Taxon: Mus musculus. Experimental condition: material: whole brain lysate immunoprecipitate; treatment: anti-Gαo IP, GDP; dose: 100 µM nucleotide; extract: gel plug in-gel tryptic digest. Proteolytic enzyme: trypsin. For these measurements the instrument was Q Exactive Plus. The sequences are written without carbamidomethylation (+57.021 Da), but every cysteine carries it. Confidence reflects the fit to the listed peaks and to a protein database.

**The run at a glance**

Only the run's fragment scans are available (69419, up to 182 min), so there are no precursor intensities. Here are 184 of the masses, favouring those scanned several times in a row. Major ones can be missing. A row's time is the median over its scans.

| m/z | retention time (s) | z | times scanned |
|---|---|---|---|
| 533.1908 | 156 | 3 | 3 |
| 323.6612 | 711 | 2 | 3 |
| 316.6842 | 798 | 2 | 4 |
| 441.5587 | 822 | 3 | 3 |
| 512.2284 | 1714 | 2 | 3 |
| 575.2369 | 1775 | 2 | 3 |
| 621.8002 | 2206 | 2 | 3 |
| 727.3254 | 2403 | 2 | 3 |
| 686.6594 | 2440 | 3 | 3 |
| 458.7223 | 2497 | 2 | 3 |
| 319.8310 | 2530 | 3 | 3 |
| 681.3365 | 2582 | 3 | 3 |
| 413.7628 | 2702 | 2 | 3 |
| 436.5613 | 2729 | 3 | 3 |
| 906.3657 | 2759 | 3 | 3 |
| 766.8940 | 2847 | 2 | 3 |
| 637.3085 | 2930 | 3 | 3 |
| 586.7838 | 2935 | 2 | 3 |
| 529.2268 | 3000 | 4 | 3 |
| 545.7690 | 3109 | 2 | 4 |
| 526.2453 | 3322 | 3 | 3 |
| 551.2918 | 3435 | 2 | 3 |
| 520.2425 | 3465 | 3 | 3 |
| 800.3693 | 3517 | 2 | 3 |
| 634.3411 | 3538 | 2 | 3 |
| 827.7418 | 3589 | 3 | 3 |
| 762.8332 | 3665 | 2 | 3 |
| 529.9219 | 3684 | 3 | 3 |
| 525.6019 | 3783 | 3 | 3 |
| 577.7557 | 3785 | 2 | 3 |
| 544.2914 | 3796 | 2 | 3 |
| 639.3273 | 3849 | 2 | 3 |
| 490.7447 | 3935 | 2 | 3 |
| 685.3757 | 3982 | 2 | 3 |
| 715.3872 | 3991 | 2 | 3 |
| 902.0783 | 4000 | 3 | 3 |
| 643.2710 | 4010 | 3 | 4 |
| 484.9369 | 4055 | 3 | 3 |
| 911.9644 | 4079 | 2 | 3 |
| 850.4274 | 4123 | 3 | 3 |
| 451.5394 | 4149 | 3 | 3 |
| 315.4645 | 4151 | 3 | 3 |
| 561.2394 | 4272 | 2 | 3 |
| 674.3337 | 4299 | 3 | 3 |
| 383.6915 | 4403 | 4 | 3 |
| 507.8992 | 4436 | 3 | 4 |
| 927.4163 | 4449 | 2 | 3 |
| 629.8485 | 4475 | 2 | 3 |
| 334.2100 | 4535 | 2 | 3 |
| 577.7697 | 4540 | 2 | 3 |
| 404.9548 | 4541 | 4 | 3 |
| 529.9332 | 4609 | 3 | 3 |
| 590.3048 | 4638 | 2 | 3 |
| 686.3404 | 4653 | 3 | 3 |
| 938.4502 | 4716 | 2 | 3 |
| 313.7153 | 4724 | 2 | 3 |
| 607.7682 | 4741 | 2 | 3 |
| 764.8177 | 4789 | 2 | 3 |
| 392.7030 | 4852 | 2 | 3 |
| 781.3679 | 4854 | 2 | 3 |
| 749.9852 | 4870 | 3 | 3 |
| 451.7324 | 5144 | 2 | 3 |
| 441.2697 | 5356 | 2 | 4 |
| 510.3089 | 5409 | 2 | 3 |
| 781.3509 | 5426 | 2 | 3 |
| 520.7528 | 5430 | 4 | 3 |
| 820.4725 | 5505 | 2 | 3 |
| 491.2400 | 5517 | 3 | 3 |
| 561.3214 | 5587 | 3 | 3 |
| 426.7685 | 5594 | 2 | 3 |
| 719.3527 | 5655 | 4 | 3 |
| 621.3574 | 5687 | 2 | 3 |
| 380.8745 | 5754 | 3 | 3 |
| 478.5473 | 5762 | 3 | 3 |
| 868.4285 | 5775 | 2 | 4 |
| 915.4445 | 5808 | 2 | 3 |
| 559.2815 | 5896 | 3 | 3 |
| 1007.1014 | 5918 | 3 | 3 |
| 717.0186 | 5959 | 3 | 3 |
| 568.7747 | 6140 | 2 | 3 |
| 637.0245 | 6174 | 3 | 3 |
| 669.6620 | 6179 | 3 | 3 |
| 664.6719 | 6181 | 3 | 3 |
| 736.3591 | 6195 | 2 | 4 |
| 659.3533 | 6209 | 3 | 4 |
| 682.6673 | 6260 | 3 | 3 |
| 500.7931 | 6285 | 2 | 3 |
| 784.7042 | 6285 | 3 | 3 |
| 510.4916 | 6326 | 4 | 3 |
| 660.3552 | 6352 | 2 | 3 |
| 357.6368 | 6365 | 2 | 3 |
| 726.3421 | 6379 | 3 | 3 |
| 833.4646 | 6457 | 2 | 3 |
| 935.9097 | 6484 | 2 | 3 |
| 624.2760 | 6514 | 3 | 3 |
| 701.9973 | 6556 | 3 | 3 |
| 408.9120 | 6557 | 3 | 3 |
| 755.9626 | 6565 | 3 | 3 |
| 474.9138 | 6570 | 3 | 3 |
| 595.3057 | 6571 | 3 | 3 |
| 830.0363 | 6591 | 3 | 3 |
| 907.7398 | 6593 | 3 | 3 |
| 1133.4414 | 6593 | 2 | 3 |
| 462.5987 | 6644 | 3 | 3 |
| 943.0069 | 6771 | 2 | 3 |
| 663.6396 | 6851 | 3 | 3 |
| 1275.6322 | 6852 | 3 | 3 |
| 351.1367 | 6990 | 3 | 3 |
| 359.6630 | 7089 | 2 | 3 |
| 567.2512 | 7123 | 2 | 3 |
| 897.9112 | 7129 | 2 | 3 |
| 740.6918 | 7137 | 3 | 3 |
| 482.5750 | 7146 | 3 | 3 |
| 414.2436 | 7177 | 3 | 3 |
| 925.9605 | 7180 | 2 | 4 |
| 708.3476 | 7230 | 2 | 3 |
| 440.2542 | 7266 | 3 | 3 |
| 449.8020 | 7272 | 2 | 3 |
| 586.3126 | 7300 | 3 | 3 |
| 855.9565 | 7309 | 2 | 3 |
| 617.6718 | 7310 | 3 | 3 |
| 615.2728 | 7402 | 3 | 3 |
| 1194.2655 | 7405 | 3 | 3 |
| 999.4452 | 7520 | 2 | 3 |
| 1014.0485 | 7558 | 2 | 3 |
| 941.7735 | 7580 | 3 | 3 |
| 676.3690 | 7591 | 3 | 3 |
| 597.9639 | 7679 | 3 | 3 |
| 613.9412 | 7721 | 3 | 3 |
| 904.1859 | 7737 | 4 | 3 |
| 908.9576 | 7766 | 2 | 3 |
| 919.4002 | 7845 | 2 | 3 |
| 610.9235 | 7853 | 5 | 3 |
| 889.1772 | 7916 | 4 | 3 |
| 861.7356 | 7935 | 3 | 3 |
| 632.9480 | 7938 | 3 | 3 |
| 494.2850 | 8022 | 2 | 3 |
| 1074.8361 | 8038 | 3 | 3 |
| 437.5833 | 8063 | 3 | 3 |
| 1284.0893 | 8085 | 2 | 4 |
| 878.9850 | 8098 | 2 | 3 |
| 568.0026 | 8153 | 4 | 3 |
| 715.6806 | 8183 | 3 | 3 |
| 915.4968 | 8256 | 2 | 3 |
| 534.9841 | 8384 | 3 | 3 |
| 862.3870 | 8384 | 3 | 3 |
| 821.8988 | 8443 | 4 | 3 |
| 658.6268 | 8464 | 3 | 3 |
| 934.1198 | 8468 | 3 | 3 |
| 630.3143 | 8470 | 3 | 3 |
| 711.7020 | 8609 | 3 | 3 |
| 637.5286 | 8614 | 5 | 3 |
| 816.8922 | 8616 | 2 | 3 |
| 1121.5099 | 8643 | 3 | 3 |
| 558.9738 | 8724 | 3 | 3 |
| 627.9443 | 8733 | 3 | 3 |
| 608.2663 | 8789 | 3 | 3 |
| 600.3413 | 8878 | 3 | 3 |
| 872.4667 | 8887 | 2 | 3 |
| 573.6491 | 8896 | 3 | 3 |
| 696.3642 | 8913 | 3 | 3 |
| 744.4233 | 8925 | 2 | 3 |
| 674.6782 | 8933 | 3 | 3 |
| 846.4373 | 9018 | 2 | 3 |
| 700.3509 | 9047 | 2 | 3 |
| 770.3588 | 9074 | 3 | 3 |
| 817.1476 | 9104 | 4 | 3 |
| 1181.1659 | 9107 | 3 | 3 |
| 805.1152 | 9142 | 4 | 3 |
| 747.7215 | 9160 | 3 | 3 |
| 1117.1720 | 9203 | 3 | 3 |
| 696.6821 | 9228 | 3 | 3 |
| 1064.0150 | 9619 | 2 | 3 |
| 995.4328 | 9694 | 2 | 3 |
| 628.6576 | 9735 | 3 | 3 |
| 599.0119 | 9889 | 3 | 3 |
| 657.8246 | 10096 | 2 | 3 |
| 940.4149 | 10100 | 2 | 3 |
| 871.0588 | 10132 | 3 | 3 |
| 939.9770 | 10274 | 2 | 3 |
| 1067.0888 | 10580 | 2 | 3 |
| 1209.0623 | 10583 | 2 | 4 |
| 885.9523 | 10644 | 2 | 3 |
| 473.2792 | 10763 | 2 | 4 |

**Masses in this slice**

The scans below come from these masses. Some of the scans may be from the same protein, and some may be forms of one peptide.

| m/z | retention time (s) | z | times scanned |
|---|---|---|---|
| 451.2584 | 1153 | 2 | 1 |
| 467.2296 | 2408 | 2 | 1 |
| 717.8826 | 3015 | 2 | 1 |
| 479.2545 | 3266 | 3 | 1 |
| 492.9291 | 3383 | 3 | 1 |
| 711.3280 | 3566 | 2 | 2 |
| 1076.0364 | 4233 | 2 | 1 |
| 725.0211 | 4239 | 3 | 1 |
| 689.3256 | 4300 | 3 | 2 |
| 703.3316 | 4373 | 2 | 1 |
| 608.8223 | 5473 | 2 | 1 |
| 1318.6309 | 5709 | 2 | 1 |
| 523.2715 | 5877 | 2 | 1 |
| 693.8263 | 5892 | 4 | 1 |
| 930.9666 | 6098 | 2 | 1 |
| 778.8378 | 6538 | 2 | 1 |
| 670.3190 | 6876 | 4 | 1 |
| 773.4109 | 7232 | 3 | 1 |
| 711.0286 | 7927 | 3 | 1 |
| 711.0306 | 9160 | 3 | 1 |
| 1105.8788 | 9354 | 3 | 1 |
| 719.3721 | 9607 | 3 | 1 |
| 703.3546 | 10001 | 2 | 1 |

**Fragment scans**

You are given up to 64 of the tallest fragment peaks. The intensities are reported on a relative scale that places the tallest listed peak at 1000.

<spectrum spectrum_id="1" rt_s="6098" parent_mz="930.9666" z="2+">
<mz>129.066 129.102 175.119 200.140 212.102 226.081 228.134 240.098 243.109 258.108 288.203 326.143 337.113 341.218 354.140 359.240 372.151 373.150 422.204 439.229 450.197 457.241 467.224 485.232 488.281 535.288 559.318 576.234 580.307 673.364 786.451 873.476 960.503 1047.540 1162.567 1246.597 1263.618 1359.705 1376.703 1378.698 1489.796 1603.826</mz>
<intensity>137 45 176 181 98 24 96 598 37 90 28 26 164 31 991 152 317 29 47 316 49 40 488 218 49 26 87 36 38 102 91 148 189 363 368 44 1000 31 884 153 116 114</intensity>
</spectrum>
Leading candidate: (ac)-SQNIITDSSSLNAEAIR, 0.85 / another sequence or form, 0.15
Protein: Spectrin beta chain, non-erythrocytic 1 (Sptbn1, Q62261)
Peak assignments: y1 +R = 175.119, y2 +I = 288.203, y3 +A = 359.240, y4 +E = 488.281, y5 +A = 559.318, y6 +N = 673.364, y7 +L = 786.451, y8 +S = 873.476, y9 +S = 960.503, y10 +S = 1047.540, y11 +D = 1162.567, y12 +T = 1263.618, y13 +I = 1376.703, y14 +I = 1489.796, y15 +N = 1603.826, b2 +(ac)-SQ = 258.108, b3 +N = 372.151, b4 +I = 485.232, y12-NH3 = 1246.597, b2-H2O = 240.098, b3-H2O = 354.140, b4-H2O = 467.224, b5-H2O = 580.307, a4 = 457.241, NI-CO internal = 200.140, NI internal = 228.134, QN internal = 243.109, NII internal = 341.218

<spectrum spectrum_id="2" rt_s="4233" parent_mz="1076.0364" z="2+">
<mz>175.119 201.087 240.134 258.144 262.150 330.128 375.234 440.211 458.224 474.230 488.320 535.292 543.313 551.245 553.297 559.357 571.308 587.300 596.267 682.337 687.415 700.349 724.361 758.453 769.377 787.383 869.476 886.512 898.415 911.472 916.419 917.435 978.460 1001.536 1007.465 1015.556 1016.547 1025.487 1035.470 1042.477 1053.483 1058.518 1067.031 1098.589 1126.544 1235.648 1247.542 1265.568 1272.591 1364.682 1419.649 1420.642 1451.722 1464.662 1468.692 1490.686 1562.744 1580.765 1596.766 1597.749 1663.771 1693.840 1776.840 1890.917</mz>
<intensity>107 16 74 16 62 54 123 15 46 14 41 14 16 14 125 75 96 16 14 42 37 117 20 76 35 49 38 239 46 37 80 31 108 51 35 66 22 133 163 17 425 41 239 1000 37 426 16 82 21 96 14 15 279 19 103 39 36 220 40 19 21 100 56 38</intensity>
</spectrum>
Leading candidate: EAEKLESEHPDQAQAILSR, 0.99
Protein: Spectrin beta chain, non-erythrocytic 1 (Sptbn1, Q62261)
Peak assignments: y1 +R = 175.119, y2 +S = 262.150, y3 +L = 375.234, y4 +I = 488.320, y5 +A = 559.357, y6 +Q = 687.415, y7 +A = 758.453, y8 +Q = 886.512, y9 +D = 1001.536, y10 +P = 1098.589, y11 +H = 1235.648, y12 +E = 1364.682, y13 +S = 1451.722, y14 +E = 1580.765, y15 +L = 1693.840, y16++ +K = 911.472, b2 +EA = 201.087, b3 +E = 330.128, b4 +K = 458.224, b5 +L = 571.308, b6 +E = 700.349, b7 +S = 787.383, b8 +E = 916.419, b9 +H = 1053.483, b11 +PD = 1265.568, b13 +QA = 1464.662, b16 +QAI = 1776.840, y8-NH3 = 869.476, y14-H2O = 1562.744, b4-H2O = 440.211, b5-H2O = 553.297, b6-H2O = 682.337, b7-H2O = 769.377, b8-H2O = 898.415, b9-H2O = 1035.470, b11-H2O = 1247.542, a5 = 543.313, a9 = 1025.487, parent-H2O++ = 1067.031, EK-H2O internal = 240.134, EK internal = 258.144

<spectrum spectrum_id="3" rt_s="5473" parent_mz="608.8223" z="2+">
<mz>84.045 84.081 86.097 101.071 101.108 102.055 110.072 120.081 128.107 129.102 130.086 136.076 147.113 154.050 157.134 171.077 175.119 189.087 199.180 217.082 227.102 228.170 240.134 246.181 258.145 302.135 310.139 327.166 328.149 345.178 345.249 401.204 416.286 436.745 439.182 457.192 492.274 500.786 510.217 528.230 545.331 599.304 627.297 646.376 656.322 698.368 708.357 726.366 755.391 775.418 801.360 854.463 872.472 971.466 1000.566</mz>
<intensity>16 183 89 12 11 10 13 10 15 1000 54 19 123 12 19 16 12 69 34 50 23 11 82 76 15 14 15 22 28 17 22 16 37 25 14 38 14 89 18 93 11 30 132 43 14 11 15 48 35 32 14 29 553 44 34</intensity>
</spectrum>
Leading candidate: SEKPETEAVVK, 0.99
Protein: Spectrin beta chain, non-erythrocytic 1 (Sptbn1, Q62261)
Peak assignments: y1 +K = 147.113, y2 +V = 246.181, y3 +V = 345.249, y4 +A = 416.286, y5 +E = 545.331, y6 +T = 646.376, y7 +E = 775.418, y8 +P = 872.472, y9 +K = 1000.566, y9++ = 500.786, b2 +SE = 217.082, b3 +K = 345.178, b7 = 801.360, b9 +AV = 971.466, y1-H2O = 129.102, y1-NH3 = 130.086, y2-H2O = 228.170, y8-H2O = 854.463, y9-NH3++ = 492.274, b3-H2O = 327.166, b3-NH3 = 328.149, a2 = 189.087, TEA internal = 302.135, TEAV internal = 401.204, PETE internal = 457.192, PETEA internal = 528.230, PETEAV internal = 627.297, imm E-H2O = 84.045, imm K-NH3 = 84.081, imm K = 101.108, imm E = 102.055

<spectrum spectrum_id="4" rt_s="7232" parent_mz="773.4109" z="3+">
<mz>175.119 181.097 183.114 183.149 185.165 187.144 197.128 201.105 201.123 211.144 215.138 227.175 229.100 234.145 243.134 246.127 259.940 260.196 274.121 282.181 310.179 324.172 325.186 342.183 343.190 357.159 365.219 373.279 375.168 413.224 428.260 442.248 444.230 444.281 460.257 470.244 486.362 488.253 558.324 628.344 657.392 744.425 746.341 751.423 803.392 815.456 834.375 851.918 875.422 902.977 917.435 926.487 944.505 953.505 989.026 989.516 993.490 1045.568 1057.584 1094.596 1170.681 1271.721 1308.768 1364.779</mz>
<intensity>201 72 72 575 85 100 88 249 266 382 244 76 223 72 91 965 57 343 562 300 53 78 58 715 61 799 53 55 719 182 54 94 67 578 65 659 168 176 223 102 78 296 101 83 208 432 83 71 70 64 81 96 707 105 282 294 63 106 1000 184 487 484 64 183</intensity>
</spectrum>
Leading candidate: MPLATSTDHGHN(deam)LQTVQLLIK, 0.35 / MPLATSTDHGHNLQ(deam)TVQLLIK, 0.35 / MPLATSTDHGHNLQTVQ(deam)LLIK, 0.15
Protein: Spectrin beta chain, non-erythrocytic 1 (Sptbn1, Q62261)
Peak assignments for the first candidate: y2 +IK = 260.196, y3 +L = 373.279, y3++ = 187.144, y4 +L = 486.362, y12 = 1364.779, y13++ +H = 751.423, y16++ +STD = 902.977, y17++ +T = 953.505, y18++ +A = 989.026, y19++ +L = 1045.568, b2 +MP = 229.100, b3 +L = 342.183, b4 +A = 413.224, y17-H2O++ = 944.505, b3-H2O = 324.172, a2 = 201.105, PLA internal = 282.181

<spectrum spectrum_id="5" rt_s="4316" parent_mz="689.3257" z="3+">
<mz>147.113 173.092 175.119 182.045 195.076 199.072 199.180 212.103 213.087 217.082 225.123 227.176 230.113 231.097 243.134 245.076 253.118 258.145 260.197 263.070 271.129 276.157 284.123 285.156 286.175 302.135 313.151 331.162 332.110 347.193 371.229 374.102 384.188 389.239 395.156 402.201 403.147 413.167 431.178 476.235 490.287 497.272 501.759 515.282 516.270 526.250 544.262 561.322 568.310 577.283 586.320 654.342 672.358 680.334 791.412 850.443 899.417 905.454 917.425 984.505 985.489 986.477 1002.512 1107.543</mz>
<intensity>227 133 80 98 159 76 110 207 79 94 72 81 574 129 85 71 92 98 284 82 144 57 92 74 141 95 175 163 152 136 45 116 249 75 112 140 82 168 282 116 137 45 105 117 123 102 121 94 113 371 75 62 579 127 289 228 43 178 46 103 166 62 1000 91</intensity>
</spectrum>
Leading candidate: TQTAIASEDM(ox)PNTLTEAEK, 0.99
Protein: Spectrin beta chain, non-erythrocytic 1 (Sptbn1, Q62261)
Peak assignments: y1 +K = 147.113, y2 +E = 276.157, y3 +A = 347.193, y4 +E = 476.235, y5 +T = 577.283, y7 +TL = 791.412, y8 +N = 905.454, y9 +P = 1002.512, y9++ = 501.759, b2 +TQ = 230.113, b3 +T = 331.162, b4 +A = 402.201, b5 +I = 515.282, b6 +A = 586.320, b9 +SED = 917.425, y2-H2O = 258.145, y6-H2O = 672.358, y9-H2O = 984.505, y9-NH3 = 985.489, b2-H2O = 212.103, b2-NH3 = 213.087, b3-H2O = 313.151, b4-H2O = 384.188, b5-H2O = 497.272, b6-H2O = 568.310, b9-H2O = 899.417, TA internal = 173.092, SE-H2O internal = 199.072, SE internal = 217.082, TE internal = 231.097, ED internal = 245.076, DM(ox) internal = 263.070, TEA-H2O internal = 284.123, TAI internal = 286.175, TEA internal = 302.135, SED internal = 332.110, ASED internal = 403.147, TEAE internal = 431.178

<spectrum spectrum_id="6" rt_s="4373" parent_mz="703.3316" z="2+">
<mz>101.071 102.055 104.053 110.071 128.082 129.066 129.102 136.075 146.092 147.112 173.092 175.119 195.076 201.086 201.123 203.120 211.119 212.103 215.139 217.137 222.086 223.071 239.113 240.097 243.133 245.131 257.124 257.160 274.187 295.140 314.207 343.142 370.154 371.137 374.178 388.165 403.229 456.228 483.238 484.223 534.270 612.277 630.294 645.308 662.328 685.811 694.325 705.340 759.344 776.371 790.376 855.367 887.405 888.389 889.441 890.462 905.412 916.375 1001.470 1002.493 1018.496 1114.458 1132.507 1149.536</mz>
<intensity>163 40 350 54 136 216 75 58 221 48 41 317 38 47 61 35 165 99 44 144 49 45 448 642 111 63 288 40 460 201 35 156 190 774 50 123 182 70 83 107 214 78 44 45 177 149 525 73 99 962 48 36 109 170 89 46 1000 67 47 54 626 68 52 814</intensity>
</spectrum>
Leading candidate: QQMLENQMEVR, 0.99
Protein: Spectrin beta chain, non-erythrocytic 1 (Sptbn1, Q62261)
Peak assignments: y1 +R = 175.119, y2 +V = 274.187, y3 +E = 403.229, y4 +M = 534.270, y5 +Q = 662.328, y6 +N = 776.371, y7 +E = 905.412, y8 +L = 1018.496, y9 +M = 1149.536, b2 +QQ = 257.124, b3 +M = 388.165, b5 +LE = 630.294, y2-NH3 = 257.160, y6-NH3 = 759.344, y7-H2O = 887.405, y7-NH3 = 888.389, y8-NH3 = 1001.470, y9-NH3 = 1132.507, b2-H2O = 239.113, b2-NH3 = 240.097, b3-H2O = 370.154, b3-NH3 = 371.137, b4-H2O = 483.238, b4-NH3 = 484.223, b5-H2O = 612.277, b7-NH3 = 855.367, b9-H2O = 1114.458, a1 = 101.071, parent-H2O++ = 694.325, LE-CO internal = 215.139, ML-CO internal = 217.137, LE internal = 243.133, ML internal = 245.131, imm E = 102.055, imm M = 104.053

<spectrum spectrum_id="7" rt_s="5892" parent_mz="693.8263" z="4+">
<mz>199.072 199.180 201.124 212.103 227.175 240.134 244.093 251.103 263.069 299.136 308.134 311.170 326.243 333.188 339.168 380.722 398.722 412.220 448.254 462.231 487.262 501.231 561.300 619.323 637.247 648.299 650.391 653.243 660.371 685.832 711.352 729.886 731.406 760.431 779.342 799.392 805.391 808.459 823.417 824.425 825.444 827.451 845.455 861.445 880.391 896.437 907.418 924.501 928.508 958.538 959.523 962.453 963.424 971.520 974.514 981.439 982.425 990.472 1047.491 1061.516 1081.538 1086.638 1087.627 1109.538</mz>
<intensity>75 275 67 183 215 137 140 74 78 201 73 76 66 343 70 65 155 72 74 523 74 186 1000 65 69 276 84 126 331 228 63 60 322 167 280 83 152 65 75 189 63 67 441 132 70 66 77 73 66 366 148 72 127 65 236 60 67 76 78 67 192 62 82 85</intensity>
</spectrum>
Leading candidate: KQEDFMTTM(ox)DANEEKINAVVETGR, 0.99
Protein: Spectrin beta chain, non-erythrocytic 1 (Sptbn1, Q62261)
Peak assignments: y3 +TGR = 333.188, y4 +E = 462.231, y5 +V = 561.300, y6 +V = 660.371, y7 +A = 731.406, y8 +N = 845.455, y9 +I = 958.538, y10 +K = 1086.638, y13++ +NEE = 729.886, y16++ +M(ox)DA = 896.437, b4 = 501.231, b5 +F = 648.299, b6 +M = 779.342, b7 +T = 880.391, b8 +T = 981.439, y8-H2O = 827.451, b2-NH3 = 240.134, b8-H2O = 963.424, NE internal = 244.093, M(ox)D internal = 263.069

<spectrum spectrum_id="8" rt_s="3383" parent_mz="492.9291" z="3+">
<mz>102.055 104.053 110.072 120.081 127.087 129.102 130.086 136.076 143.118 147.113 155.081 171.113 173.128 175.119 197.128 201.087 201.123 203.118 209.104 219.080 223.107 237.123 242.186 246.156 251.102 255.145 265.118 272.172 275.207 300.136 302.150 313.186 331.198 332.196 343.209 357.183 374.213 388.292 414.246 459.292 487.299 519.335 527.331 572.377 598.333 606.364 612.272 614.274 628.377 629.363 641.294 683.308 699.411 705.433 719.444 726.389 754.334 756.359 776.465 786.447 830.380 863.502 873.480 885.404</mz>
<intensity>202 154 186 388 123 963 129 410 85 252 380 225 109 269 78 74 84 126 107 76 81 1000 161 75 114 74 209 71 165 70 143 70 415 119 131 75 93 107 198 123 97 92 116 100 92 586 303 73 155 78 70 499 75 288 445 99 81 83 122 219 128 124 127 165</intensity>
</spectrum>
Leading candidate: (ac)-AKDEQSAVSMLKK, 0.85 / another sequence or form, 0.15
Protein: Spectrin beta chain, non-erythrocytic 1 (Sptbn1, Q62261)
Peak assignments: y1 +K = 147.113, y2 +K = 275.207, y3 +L = 388.292, y4 +M = 519.335, y5 +S = 606.364, y6 +V = 705.433, y7 +A = 776.465, y8 +S = 863.502, b5 = 614.274, y1-H2O = 129.102, y1-NH3 = 130.086, b7-H2O = 754.334, imm E = 102.055, imm M = 104.053

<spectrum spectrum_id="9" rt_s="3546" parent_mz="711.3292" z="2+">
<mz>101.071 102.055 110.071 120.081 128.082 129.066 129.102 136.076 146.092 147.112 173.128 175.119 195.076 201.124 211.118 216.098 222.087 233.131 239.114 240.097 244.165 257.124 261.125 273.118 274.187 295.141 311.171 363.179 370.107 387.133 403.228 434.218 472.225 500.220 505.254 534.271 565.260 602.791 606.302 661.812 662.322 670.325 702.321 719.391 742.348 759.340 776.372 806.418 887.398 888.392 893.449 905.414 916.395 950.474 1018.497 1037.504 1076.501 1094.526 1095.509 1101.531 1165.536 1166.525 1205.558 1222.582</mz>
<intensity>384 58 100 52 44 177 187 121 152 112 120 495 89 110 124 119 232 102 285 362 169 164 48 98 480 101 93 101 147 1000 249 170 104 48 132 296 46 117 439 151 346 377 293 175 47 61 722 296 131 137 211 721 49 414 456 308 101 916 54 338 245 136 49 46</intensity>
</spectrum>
Against scan 6, this peptide measures about 16.00 Da heavier. Recurring here: scan 6's b2, y1, y2, y3, y4, y6, y7 and y8. Moved by the same mass: that scan's y9 to 1165.536.
Leading candidate: QQM(ox)LENQMEVR, 0.99
Protein: Spectrin beta chain, non-erythrocytic 1 (Sptbn1, Q62261)
Peak assignments: y1 +R = 175.119, y2 +V = 274.187, y3 +E = 403.228, y4 +M = 534.271, y6 +NQ = 776.372, y7 +E = 905.414, y8 +L = 1018.497, y9 +M(ox) = 1165.536, b2 +QQ = 257.124, b7 = 888.392, y6-NH3 = 759.340, y7-H2O = 887.398, y9-CH4SO = 1101.531, b2-H2O = 239.114, b2-NH3 = 240.097, b3-NH3 = 387.133, b4-NH3 = 500.220, a1 = 101.071, parent-H2O++ = 702.321, M(ox)L-CO internal = 233.131, M(ox)L internal = 261.125, imm E = 102.055
Likely co-fragmented peptide: LSQGSGSSITAAGMR [z=2] - b2 = 201.124, y3 = 363.179, y4 = 434.218, y5 = 505.254, y6 = 606.302, y7 = 719.391, y8 = 806.418, y9 = 893.449, y10 = 950.474, y11 = 1037.504, y12 = 1094.526, y13 = 1222.582

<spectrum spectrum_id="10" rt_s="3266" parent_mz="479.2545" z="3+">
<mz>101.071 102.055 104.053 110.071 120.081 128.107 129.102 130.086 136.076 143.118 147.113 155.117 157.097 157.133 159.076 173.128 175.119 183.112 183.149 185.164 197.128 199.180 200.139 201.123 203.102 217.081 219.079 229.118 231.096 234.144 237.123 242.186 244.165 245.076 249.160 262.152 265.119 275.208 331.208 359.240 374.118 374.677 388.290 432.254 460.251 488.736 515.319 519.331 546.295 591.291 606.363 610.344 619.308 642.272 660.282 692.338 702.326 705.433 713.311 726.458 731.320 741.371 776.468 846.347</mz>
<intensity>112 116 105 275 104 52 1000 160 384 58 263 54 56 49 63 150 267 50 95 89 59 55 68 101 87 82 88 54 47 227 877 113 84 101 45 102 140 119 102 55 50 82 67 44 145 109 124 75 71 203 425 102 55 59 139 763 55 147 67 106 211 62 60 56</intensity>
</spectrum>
Compared with scan 8, this peptide measures about 41.02 Da lighter. Recurring here: that scan's y1, y2, y3, y4, y5, y6 and y7.
Leading candidate: AKDEQ(deam)SAVSMLKK, 0.95
Protein: Spectrin beta chain, non-erythrocytic 1 (Sptbn1, Q62261)
Peak assignments: y1 +K = 147.113, y2 +K = 275.208, y3 +L = 388.290, y4 +M = 519.331, y5 +S = 606.363, y6 +V = 705.433, y7 +A = 776.468, y8++ +S = 432.254, b2 +AK = 200.139, b6 = 660.282, b7 +A = 731.320, y1-H2O = 129.102, y1-NH3 = 130.086, b2-NH3 = 183.112, b6-H2O = 642.272, b7-H2O = 713.311, DEQ(deam) internal = 374.118, imm E = 102.055, imm M = 104.053

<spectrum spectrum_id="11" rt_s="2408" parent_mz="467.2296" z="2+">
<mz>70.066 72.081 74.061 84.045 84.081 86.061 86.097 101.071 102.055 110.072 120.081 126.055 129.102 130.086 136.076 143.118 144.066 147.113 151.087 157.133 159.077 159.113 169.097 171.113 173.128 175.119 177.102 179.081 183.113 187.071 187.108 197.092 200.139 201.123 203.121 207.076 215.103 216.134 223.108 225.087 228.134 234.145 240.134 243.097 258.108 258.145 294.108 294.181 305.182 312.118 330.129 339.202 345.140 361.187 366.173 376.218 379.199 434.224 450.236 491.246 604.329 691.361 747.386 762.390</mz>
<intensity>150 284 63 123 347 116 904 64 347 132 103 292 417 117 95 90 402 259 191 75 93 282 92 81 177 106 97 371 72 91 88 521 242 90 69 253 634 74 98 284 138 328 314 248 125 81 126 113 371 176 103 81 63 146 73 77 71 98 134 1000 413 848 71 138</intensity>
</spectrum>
Leading candidate: (ac)-EASLGEASK, 0.85 / another sequence or form, 0.15
Protein: Spectrin beta chain, non-erythrocytic 1 (Sptbn1, Q62261)
Peak assignments: y1 +K = 147.113, y2 +S = 234.145, y3 +A = 305.182, y4 +E = 434.224, y5 +G = 491.246, y6 +L = 604.329, y7 +S = 691.361, b2 +(ac)-EA = 243.097, b3 +S = 330.129, y1-H2O = 129.102, y1-NH3 = 130.086, y2-H2O = 216.134, b2-H2O = 225.087, b3-H2O = 312.118, a1 = 144.066, a2 = 215.103, LG-CO internal = 143.118, AS internal = 159.077, LG internal = 171.113, SL-CO internal = 173.128, SL-H2O internal = 183.113, GE internal = 187.071, SL internal = 201.123, SLG-H2O internal = 240.134, GEA internal = 258.108, SLG internal = 258.145, GEAS internal = 345.140, imm E-H2O = 84.045, imm K-NH3 = 84.081, imm L/I = 86.097, imm E = 102.055

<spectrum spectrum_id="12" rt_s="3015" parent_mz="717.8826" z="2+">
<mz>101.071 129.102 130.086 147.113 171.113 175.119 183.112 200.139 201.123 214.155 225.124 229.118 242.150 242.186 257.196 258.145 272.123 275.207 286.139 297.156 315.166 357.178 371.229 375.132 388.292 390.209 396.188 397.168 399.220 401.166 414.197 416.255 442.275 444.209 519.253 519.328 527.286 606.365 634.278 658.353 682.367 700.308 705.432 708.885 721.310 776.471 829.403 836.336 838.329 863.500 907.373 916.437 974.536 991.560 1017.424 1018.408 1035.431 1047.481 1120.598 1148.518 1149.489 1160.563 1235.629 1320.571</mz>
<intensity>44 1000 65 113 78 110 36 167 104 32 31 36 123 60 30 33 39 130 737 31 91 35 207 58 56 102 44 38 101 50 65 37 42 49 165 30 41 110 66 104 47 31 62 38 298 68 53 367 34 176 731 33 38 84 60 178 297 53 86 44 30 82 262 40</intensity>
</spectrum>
Relative to scan 10, the neutral mass is about 0.99 Da lighter. The peaks in common include scan 10's b2, y1, y2, y3, y4, y5, y6 and y7.
Leading candidate: AKDEQSAVSMLKK, 0.99
Protein: Spectrin beta chain, non-erythrocytic 1 (Sptbn1, Q62261)
Peak assignments: y1 +K = 147.113, y2 +K = 275.207, y3 +L = 388.292, y4 +M = 519.328, y5 +S = 606.365, y6 +V = 705.432, y7 +A = 776.471, y8 +S = 863.500, y9 +Q = 991.560, y10 +E = 1120.598, y11 +D = 1235.629, y12++ +K = 682.367, b2 +AK = 200.139, b3 +D = 315.166, b4 +E = 444.209, b8 = 829.403, b9 +S = 916.437, b10 +M = 1047.481, b11 +L = 1160.563, y1-H2O = 129.102, y1-NH3 = 130.086, y2-H2O = 257.196, y9-NH3 = 974.536, b2-NH3 = 183.112, b3-H2O = 297.156, parent-H2O++ = 708.885, SAV internal = 258.145, imm Q = 101.071

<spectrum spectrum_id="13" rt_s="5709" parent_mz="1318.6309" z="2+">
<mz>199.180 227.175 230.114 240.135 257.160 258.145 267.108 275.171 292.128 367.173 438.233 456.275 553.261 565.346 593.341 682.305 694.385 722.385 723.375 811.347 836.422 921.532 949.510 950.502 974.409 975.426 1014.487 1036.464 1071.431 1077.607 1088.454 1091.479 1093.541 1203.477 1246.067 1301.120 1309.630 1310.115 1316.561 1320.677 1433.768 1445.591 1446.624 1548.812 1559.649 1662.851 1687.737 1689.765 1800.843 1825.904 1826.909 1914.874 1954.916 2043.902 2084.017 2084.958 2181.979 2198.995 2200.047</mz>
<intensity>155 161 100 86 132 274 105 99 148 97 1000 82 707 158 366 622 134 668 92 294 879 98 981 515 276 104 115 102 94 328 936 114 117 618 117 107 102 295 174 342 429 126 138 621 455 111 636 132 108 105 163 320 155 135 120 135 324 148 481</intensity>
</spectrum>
Leading candidate: LLTQHENIKNEIDNYEEDYQK, 0.99
Protein: Spectrin beta chain, non-erythrocytic 1 (Sptbn1, Q62261)
Peak assignments: y2 +QK = 275.171, y3 +Y = 438.233, y4 +D = 553.261, y5 +E = 682.305, y6 +E = 811.347, y7 +Y = 974.409, y8 +N = 1088.454, y9 +D = 1203.477, y10 +I = 1316.561, y11 +E = 1445.591, y12 +N = 1559.649, y13 +K = 1687.737, y14 +I = 1800.843, y15 +N = 1914.874, y16 +E = 2043.902, b2 +LL = 227.175, b4 +TQ = 456.275, b5 +H = 593.341, b6 +E = 722.385, b7 +N = 836.422, b8 +I = 949.510, b9 +K = 1077.607, b11 +NE = 1320.677, b12 +I = 1433.768, b13 +D = 1548.812, b14 +N = 1662.851, b15 +Y = 1825.904, b16 +E = 1954.916, b17 +E = 2084.017, b18 +D = 2198.995, y2-H2O = 257.160, y2-NH3 = 258.145, y8-NH3 = 1071.431, b18-NH3 = 2181.979, a2 = 199.180, a5 = 565.346, a6 = 694.385, parent-H2O++ = 1309.630, parent-NH3++ = 1310.115, TQ internal = 230.114, HE internal = 267.108, YQ internal = 292.128, TQH internal = 367.173, b15 iso1 = 1826.909

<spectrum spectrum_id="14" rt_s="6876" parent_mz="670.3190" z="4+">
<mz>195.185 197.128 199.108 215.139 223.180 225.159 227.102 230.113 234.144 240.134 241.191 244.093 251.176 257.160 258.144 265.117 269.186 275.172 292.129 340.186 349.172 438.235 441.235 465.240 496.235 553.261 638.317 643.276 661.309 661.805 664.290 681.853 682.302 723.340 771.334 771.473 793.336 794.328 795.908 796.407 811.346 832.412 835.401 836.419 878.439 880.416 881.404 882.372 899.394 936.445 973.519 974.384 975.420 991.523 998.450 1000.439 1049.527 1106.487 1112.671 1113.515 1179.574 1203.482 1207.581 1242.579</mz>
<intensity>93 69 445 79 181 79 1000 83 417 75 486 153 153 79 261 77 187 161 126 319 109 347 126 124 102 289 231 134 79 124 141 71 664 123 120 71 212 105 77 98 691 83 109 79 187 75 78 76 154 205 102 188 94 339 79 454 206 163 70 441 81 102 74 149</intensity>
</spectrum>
Compared with scan 13, the neutral mass is about 42.00 Da heavier. Shared peaks include that scan's y2, y3, y4, y5, y6 and y9. Shifted by that mass: scan 13's b7 to 878.439, b8 to 991.523.
Leading candidate: (ac)-LLTQHENIKNEIDNYEEDYQK, 0.85 / another sequence or form, 0.15
Protein: Spectrin beta chain, non-erythrocytic 1 (Sptbn1, Q62261)
Peak assignments: y2 +QK = 275.172, y3 +Y = 438.235, y4 +D = 553.261, y5 +E = 682.302, y6 +E = 811.346, y9 +DNY = 1203.482, b2 +(ac)-LL = 269.186, b7 = 878.439, b8 +I = 991.523, b11++ +KNE = 681.853, b13++ +ID = 795.908, y2-H2O = 257.160, y2-NH3 = 258.144, y5-H2O = 664.290, y6-H2O = 793.336, y6-NH3 = 794.328, b2-H2O = 251.176, b8-H2O = 973.519, a2 = 241.191, b13++ iso1 = 796.407

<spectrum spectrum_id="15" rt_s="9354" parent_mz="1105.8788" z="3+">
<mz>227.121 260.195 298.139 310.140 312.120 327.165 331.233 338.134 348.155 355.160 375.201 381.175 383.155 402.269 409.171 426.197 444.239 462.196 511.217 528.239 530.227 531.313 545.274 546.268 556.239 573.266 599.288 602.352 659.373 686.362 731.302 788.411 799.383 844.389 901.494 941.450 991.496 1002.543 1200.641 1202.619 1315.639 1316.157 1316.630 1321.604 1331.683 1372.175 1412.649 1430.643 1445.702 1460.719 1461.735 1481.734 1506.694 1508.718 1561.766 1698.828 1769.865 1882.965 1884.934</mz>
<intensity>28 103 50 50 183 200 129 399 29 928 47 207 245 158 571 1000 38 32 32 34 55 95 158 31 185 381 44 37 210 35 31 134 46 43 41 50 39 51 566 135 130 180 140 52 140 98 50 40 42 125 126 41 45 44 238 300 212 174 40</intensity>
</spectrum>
Leading candidate: (+26)-QAEAFLNNQEYVLAHTEMPTTLEGAEAAIK, 0.75 / another sequence or form, 0.25
Protein: Spectrin beta chain, non-erythrocytic 1 (Sptbn1, Q62261), if the peptide is right
Peak assignments: y2 +IK = 260.195, y3 +A = 331.233, y4 +A = 402.269, y5 +E = 531.313, y6 +A = 602.352, y7 +G = 659.373, y8 +E = 788.411, y9 +L = 901.494, y10 +T = 1002.543, y12 +PT = 1200.641, y13 +M = 1331.683, y14 +E = 1460.719, y15 +T = 1561.766, y16 +H = 1698.828, y17 +A = 1769.865, y18 +L = 1882.965, y24++ = 1315.639, y25++ +L = 1372.175, y26++ +F = 1445.702, b3 +(+26)-QAE = 355.160, b4 +A = 426.197, b5 +F = 573.266, b3-NH3 = 338.134, b4-NH3 = 409.171, b5-NH3 = 556.239, a3 = 327.165, a5 = 545.274, EAF internal = 348.155, FLN internal = 375.201, y14 iso1 = 1461.735

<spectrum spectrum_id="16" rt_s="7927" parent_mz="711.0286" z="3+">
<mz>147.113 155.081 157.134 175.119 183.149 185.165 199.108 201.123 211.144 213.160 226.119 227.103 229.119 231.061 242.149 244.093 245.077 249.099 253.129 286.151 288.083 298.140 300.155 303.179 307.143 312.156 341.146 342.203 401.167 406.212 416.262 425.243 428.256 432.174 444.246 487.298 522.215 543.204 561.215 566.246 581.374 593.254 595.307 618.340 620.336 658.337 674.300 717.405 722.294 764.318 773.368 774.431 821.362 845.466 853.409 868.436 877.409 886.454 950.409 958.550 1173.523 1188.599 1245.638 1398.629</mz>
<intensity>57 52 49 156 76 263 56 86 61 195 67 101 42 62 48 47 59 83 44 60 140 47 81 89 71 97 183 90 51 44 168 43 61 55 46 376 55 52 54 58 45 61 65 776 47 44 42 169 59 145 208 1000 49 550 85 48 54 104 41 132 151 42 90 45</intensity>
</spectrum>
Leading candidate: VIESTQDLGN(deam)DLAGVMALQR, 0.95
Protein: Spectrin beta chain, non-erythrocytic 1 (Sptbn1, Q62261)
Peak assignments: y1 +R = 175.119, y2 +Q = 303.179, y3 +L = 416.262, y4 +A = 487.298, y5 +M = 618.340, y6 +V = 717.405, y7 +G = 774.431, y8 +A = 845.466, y9 +L = 958.550, y11 +N(deam)D = 1188.599, y12 +G = 1245.638, b2 +VI = 213.160, b3 +E = 342.203, b6 +STQ = 658.337, b7 +D = 773.368, b8 +L = 886.454, b11 +GN(deam)D = 1173.523, y2-NH3 = 286.151, b8-H2O = 868.436, a2 = 185.165, DL-CO internal = 201.123, DL internal = 229.119, N(deam)D internal = 231.061, LQ internal = 242.149, QD internal = 244.093, GN(deam)D internal = 288.083, DLA internal = 300.155, DLGN(deam) internal = 401.167, STQD internal = 432.174

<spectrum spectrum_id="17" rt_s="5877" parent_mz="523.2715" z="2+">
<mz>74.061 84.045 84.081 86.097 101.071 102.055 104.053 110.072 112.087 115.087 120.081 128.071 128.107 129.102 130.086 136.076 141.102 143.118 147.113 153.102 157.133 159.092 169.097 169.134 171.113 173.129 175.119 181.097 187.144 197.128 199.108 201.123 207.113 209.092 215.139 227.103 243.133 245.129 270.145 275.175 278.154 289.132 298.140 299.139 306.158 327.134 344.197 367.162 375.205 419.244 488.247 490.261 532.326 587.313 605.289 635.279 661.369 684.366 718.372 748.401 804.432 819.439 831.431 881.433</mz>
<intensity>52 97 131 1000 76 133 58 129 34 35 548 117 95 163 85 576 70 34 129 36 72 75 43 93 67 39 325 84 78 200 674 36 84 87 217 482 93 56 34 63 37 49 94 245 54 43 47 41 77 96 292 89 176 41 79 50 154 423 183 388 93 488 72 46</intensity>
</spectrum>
Leading candidate: (+26)-EAASELLMR, 0.80 / another sequence or form, 0.20
Protein: Spectrin beta chain, non-erythrocytic 1 (Sptbn1, Q62261), if the peptide is right
Peak assignments: y1 +R = 175.119, y2 +M = 306.158, y3 +L = 419.244, y4 +L = 532.326, y5 +E = 661.369, y6 +S = 748.401, y7 +A = 819.439, b2 +(+26)-EA = 227.103, b3 +A = 298.140, y2-NH3 = 289.132, b2-H2O = 209.092, b4-H2O = 367.162, a1 = 128.071, a2 = 199.108, a3 = 270.145, EL-CO internal = 215.139, EL internal = 243.133, LM internal = 245.129, imm E-H2O = 84.045, imm L/I = 86.097, imm E = 102.055, imm M = 104.053, imm R-NH3 = 112.087

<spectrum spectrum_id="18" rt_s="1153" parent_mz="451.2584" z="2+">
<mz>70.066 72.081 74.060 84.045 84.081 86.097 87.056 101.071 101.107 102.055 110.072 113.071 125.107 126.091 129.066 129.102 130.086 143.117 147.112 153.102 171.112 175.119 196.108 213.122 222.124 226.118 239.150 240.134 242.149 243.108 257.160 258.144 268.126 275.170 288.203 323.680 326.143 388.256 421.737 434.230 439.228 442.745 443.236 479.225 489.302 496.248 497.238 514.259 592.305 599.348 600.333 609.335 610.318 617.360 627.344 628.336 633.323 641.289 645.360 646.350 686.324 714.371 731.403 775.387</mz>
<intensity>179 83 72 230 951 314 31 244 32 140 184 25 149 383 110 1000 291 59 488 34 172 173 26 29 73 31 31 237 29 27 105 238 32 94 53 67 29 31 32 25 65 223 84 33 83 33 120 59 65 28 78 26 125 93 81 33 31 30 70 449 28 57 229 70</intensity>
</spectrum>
Leading candidate: (ac)-KNQTLQK, 0.90
Protein: Spectrin beta chain, non-erythrocytic 1 (Sptbn1, Q62261) (or a close relative)
Peak assignments: y1 +K = 147.112, y2 +Q = 275.170, y3 +L = 388.256, y4 +T = 489.302, y5 +Q = 617.360, y6 +N = 731.403, b1 +(ac)-K = 171.112, b4 +NQT = 514.259, b5 +L = 627.344, y1-H2O = 129.102, y1-NH3 = 130.086, y2-NH3 = 258.144, y5-H2O = 599.348, y5-NH3 = 600.333, y6-NH3 = 714.371, b2-NH3 = 268.126, b4-H2O = 496.248, b4-NH3 = 497.238, b5-H2O = 609.335, b5-NH3 = 610.318, a1 = 143.117, a2 = 257.160, parent-NH3++ = 442.745, imm T = 74.060, imm Q-NH3 = 84.045, imm K-NH3 = 84.081, imm L/I = 86.097, imm N = 87.056, imm Q = 101.071, imm K = 101.107

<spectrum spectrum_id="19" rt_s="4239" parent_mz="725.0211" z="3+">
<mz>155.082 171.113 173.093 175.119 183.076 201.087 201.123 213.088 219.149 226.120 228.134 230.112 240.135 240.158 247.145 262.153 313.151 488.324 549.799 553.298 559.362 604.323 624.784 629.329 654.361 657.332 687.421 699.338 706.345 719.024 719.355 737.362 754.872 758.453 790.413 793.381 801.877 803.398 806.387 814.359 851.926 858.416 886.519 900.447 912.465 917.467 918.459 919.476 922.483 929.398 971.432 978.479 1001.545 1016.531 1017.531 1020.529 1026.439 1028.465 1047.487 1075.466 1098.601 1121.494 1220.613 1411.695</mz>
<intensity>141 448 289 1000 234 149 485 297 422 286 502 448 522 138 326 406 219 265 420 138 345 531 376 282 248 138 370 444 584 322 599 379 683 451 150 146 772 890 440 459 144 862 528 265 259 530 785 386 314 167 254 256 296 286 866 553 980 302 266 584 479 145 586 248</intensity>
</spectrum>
Compared with scan 2, the neutral mass is about 21.98 Da heavier. The peaks in common include scan 2's y2, y4, y5, y6, y7, y8, y9 and y10. Moved by the same mass, divided by the ion's charge: that scan's b9 to 1075.466, y16++ to 922.483.
Leading candidate: EAEKLESEHPDQAQAILSR with a sodium ion in place of a proton (+21.982 Da); the site is not settled, 0.90
Protein: Spectrin beta chain, non-erythrocytic 1 (Sptbn1, Q62261)
Peak assignments: y1 +R = 175.119, y2 +S = 262.153, y4 +IL = 488.324, y5 +A = 559.362, y6 +Q = 687.421, y7 +A = 758.453, y8 +Q = 886.519, y9 +D = 1001.545, y10 +P = 1098.601, y10++ = 549.799, y13++ +SE(na)H = 737.362, y14++ +E = 801.877, y15++ +L = 858.416, y16++ +K = 922.483, b2 +EA = 201.087, b9 = 1075.466, y14-NH3++ = 793.381, y17-NH3++ = 978.479, b2-H2O = 183.076, b5-H2O = 553.298, a2 = 173.093, parent-H2O+++ = 719.024, parent-NH3+++ = 719.355

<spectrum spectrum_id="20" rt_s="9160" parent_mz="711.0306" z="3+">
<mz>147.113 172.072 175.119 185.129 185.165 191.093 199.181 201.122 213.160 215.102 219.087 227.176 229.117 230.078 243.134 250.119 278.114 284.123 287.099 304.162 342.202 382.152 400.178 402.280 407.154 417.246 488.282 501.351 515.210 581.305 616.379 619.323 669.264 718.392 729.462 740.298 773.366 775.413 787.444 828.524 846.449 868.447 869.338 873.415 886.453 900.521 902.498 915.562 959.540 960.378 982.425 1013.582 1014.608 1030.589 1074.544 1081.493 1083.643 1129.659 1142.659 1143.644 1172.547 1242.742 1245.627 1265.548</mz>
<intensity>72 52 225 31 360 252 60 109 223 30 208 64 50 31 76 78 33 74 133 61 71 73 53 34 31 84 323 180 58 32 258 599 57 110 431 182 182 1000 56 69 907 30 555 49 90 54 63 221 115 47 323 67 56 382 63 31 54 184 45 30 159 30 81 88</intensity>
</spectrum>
The same precursor as scan 16, but 21 min later. A modification may sit on another residue here, which would move the fragments between the two sites. Recurring here: that scan's b2, b3, b7, b8, y1 and y12.
Leading candidate: VIESTQDLGNDLAGVMALQ(deam)R, 0.99
Protein: Spectrin beta chain, non-erythrocytic 1 (Sptbn1, Q62261)
Peak assignments: y1 +R = 175.119, y2 +Q(deam) = 304.162, y3 +L = 417.246, y4 +A = 488.282, y5 +M = 619.323, y6 +V = 718.392, y7 +G = 775.413, y8 +A = 846.449, y9 +L = 959.540, y12 +GND = 1245.627, b2 +VI = 213.160, b3 +E = 342.202, b7 = 773.366, b8 +L = 886.453, b11 +GND = 1172.547, b8-H2O = 868.447, a2 = 185.165, GN internal = 172.072, LA internal = 185.129, DL-CO internal = 201.122, DL internal = 229.117, ND internal = 230.078, IE internal = 243.134, GND internal = 287.099

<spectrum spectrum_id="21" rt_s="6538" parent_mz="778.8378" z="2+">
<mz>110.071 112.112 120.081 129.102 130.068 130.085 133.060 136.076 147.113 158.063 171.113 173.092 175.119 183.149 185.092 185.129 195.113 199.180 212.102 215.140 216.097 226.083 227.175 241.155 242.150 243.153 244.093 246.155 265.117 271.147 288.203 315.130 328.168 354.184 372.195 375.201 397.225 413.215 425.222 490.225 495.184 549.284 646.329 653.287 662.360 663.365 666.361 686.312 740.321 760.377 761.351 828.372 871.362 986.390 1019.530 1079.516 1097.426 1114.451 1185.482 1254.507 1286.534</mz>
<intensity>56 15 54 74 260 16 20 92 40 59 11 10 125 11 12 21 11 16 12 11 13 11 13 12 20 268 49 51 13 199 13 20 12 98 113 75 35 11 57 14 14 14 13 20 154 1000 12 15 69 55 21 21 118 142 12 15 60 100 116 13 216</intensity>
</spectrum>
Leading candidate: (+26)-MLTAQDMSYDEAR, 0.85 / another sequence or form, 0.15
Protein: Spectrin beta chain, non-erythrocytic 1 (Sptbn1, Q62261)
Peak assignments: y1 +R = 175.119, y2 +A = 246.155, y3 +E = 375.201, y4 +D = 490.225, y5 +Y = 653.287, y6 +S = 740.321, y7 +M = 871.362, y8 +D = 986.390, y9 +Q = 1114.451, y10 +A = 1185.482, y11 +T = 1286.534, b1 +(+26)-M = 158.063, b2 +L = 271.147, b3 +T = 372.195, b6 +AQD = 686.312, y9-NH3 = 1097.426, b3-H2O = 354.184, b4-H2O = 425.222, a1 = 130.068, a2 = 243.153, TA internal = 173.092, LT internal = 215.140, QD-CO internal = 216.097, QD internal = 244.093, AQD internal = 315.130, imm Y = 136.076

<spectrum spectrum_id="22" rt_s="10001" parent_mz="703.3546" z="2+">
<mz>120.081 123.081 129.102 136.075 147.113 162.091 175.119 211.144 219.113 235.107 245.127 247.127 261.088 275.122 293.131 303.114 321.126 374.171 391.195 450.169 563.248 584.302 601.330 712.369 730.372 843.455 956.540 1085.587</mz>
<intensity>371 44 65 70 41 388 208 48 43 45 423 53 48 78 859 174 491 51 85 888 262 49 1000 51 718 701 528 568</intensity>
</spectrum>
Leading candidate: (+26)-FM(ox)ELLEPLSER, 0.90
Protein: Spectrin beta chain, non-erythrocytic 1 (Sptbn1, Q62261)
Peak assignments: y1 +R = 175.119, y3 +SE = 391.195, y5 +PL = 601.330, y6 +E = 730.372, y7 +L = 843.455, y8 +L = 956.540, y9 +E = 1085.587, b2 +(+26)-FM(ox) = 321.126, b3 +E = 450.169, b4 +L = 563.248, y5-NH3 = 584.302, b2-H2O = 303.114, a2 = 293.131, PL internal = 211.144, imm F = 120.081

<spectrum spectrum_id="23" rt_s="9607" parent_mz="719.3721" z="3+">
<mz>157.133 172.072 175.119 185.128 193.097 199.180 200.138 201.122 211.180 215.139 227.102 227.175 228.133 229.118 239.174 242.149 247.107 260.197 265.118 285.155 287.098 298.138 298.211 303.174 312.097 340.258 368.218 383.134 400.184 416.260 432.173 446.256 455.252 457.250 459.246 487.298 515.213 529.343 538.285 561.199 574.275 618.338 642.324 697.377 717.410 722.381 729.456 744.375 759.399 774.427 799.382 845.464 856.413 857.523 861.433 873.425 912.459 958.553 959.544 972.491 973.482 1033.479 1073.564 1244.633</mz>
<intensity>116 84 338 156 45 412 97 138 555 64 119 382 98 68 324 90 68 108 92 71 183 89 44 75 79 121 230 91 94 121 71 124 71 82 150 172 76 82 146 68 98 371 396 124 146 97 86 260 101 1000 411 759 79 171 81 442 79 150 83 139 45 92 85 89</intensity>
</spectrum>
Against scan 16, the neutral mass is about 25.03 Da heavier. Recurring here: that scan's y2, y3, y4, y5, y6, y7, y8 and y9.
Leading candidate: (+26)-VIESTQDLGNDLAGVMALQR, 0.85 / another sequence or form, 0.15
Protein: Spectrin beta chain, non-erythrocytic 1 (Sptbn1, Q62261)
Peak assignments: y1 +R = 175.119, y2 +Q = 303.174, y3 +L = 416.260, y4 +A = 487.298, y5 +M = 618.338, y6 +V = 717.410, y7 +G = 774.427, y8 +A = 845.464, y9 +L = 958.553, y10 +D = 1073.564, y12 +GN = 1244.633, b2 +(+26)-VI = 239.174, b3 +E = 368.218, b4 +S = 455.252, b7 +TQD = 799.382, b8 +L = 912.459, b5-H2O = 538.285, a2 = 211.180, LA-CO internal = 157.133, GN internal = 172.072, LA internal = 185.128, DL-CO internal = 201.122, AGV internal = 228.133, DL internal = 229.118, LQ internal = 242.149, LGN internal = 285.155, GND internal = 287.098, DLGN internal = 400.184, STQD internal = 432.173

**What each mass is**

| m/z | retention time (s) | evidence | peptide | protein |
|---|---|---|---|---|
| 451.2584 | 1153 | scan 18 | (ac)-KNQTLQK | Sptbn1 (or a close relative) |
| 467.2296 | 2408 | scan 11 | (ac)-EASLGEASK | Sptbn1 |
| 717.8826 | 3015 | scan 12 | AKDEQSAVSMLKK | Sptbn1 |
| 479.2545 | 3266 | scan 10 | AKDEQ(deam)SAVSMLKK | Sptbn1 |
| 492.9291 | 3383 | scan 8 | (ac)-AKDEQSAVSMLKK | Sptbn1 |
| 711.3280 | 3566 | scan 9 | QQM(ox)LENQMEVR | Sptbn1 |
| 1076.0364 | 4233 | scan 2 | EAEKLESEHPDQAQAILSR | Sptbn1 |
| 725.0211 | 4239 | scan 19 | EAEKLESEHPDQAQAILSR and a sodium ion in place of a proton (+21.982 Da), position not fixed by the fragments | Sptbn1 |
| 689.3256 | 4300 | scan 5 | TQTAIASEDM(ox)PNTLTEAEK | Sptbn1 |
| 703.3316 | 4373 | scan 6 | QQMLENQMEVR | Sptbn1 |
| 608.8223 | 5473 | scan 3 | SEKPETEAVVK | Sptbn1 |
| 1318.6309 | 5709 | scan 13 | LLTQHENIKNEIDNYEEDYQK | Sptbn1 |
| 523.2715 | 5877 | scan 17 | (+26)-EAASELLMR (uncertain) | Sptbn1, if the peptide is right |
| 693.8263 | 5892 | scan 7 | KQEDFMTTM(ox)DANEEKINAVVETGR | Sptbn1 |
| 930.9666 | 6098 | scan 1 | (ac)-SQNIITDSSSLNAEAIR | Sptbn1 |
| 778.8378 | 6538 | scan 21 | (+26)-MLTAQDMSYDEAR | Sptbn1 |
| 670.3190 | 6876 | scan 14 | (ac)-LLTQHENIKNEIDNYEEDYQK | Sptbn1 |
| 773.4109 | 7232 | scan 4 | MPLATSTDHGHN(deam)LQTVQLLIK (site uncertain) | Sptbn1 |
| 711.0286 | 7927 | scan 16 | VIESTQDLGN(deam)DLAGVMALQR | Sptbn1 |
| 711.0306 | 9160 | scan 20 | VIESTQDLGNDLAGVMALQ(deam)R | Sptbn1 |
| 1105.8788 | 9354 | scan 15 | (+26)-QAEAFLNNQEYVLAHTEMPTTLEGAEAAIK (uncertain) | Sptbn1, if the peptide is right |
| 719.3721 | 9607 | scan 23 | (+26)-VIESTQDLGNDLAGVMALQR | Sptbn1 |
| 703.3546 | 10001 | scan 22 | (+26)-FM(ox)ELLEPLSER | Sptbn1 |

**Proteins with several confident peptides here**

- Scans 1, 2, 3, 4, 5, 6, 7, 8, 9, 10, 11, 12, 13, 14, 16, 18, 19, 20, 21, 22 and 23: 14 peptides of Spectrin beta chain, non-erythrocytic 1 (Sptbn1, Q62261). These scans cover residues 977-996, 1018-1036, 1055-1063, 1081-1120, 1210-1233, 1295-1307, 1342-1352, 1422-1432, 1467-1477, 1505-1532, 1548-1564 and 1621-1633 of its 2363 residues. 1 of the peptides could also come from a close relative. Scans 15 and 17 may belong here too.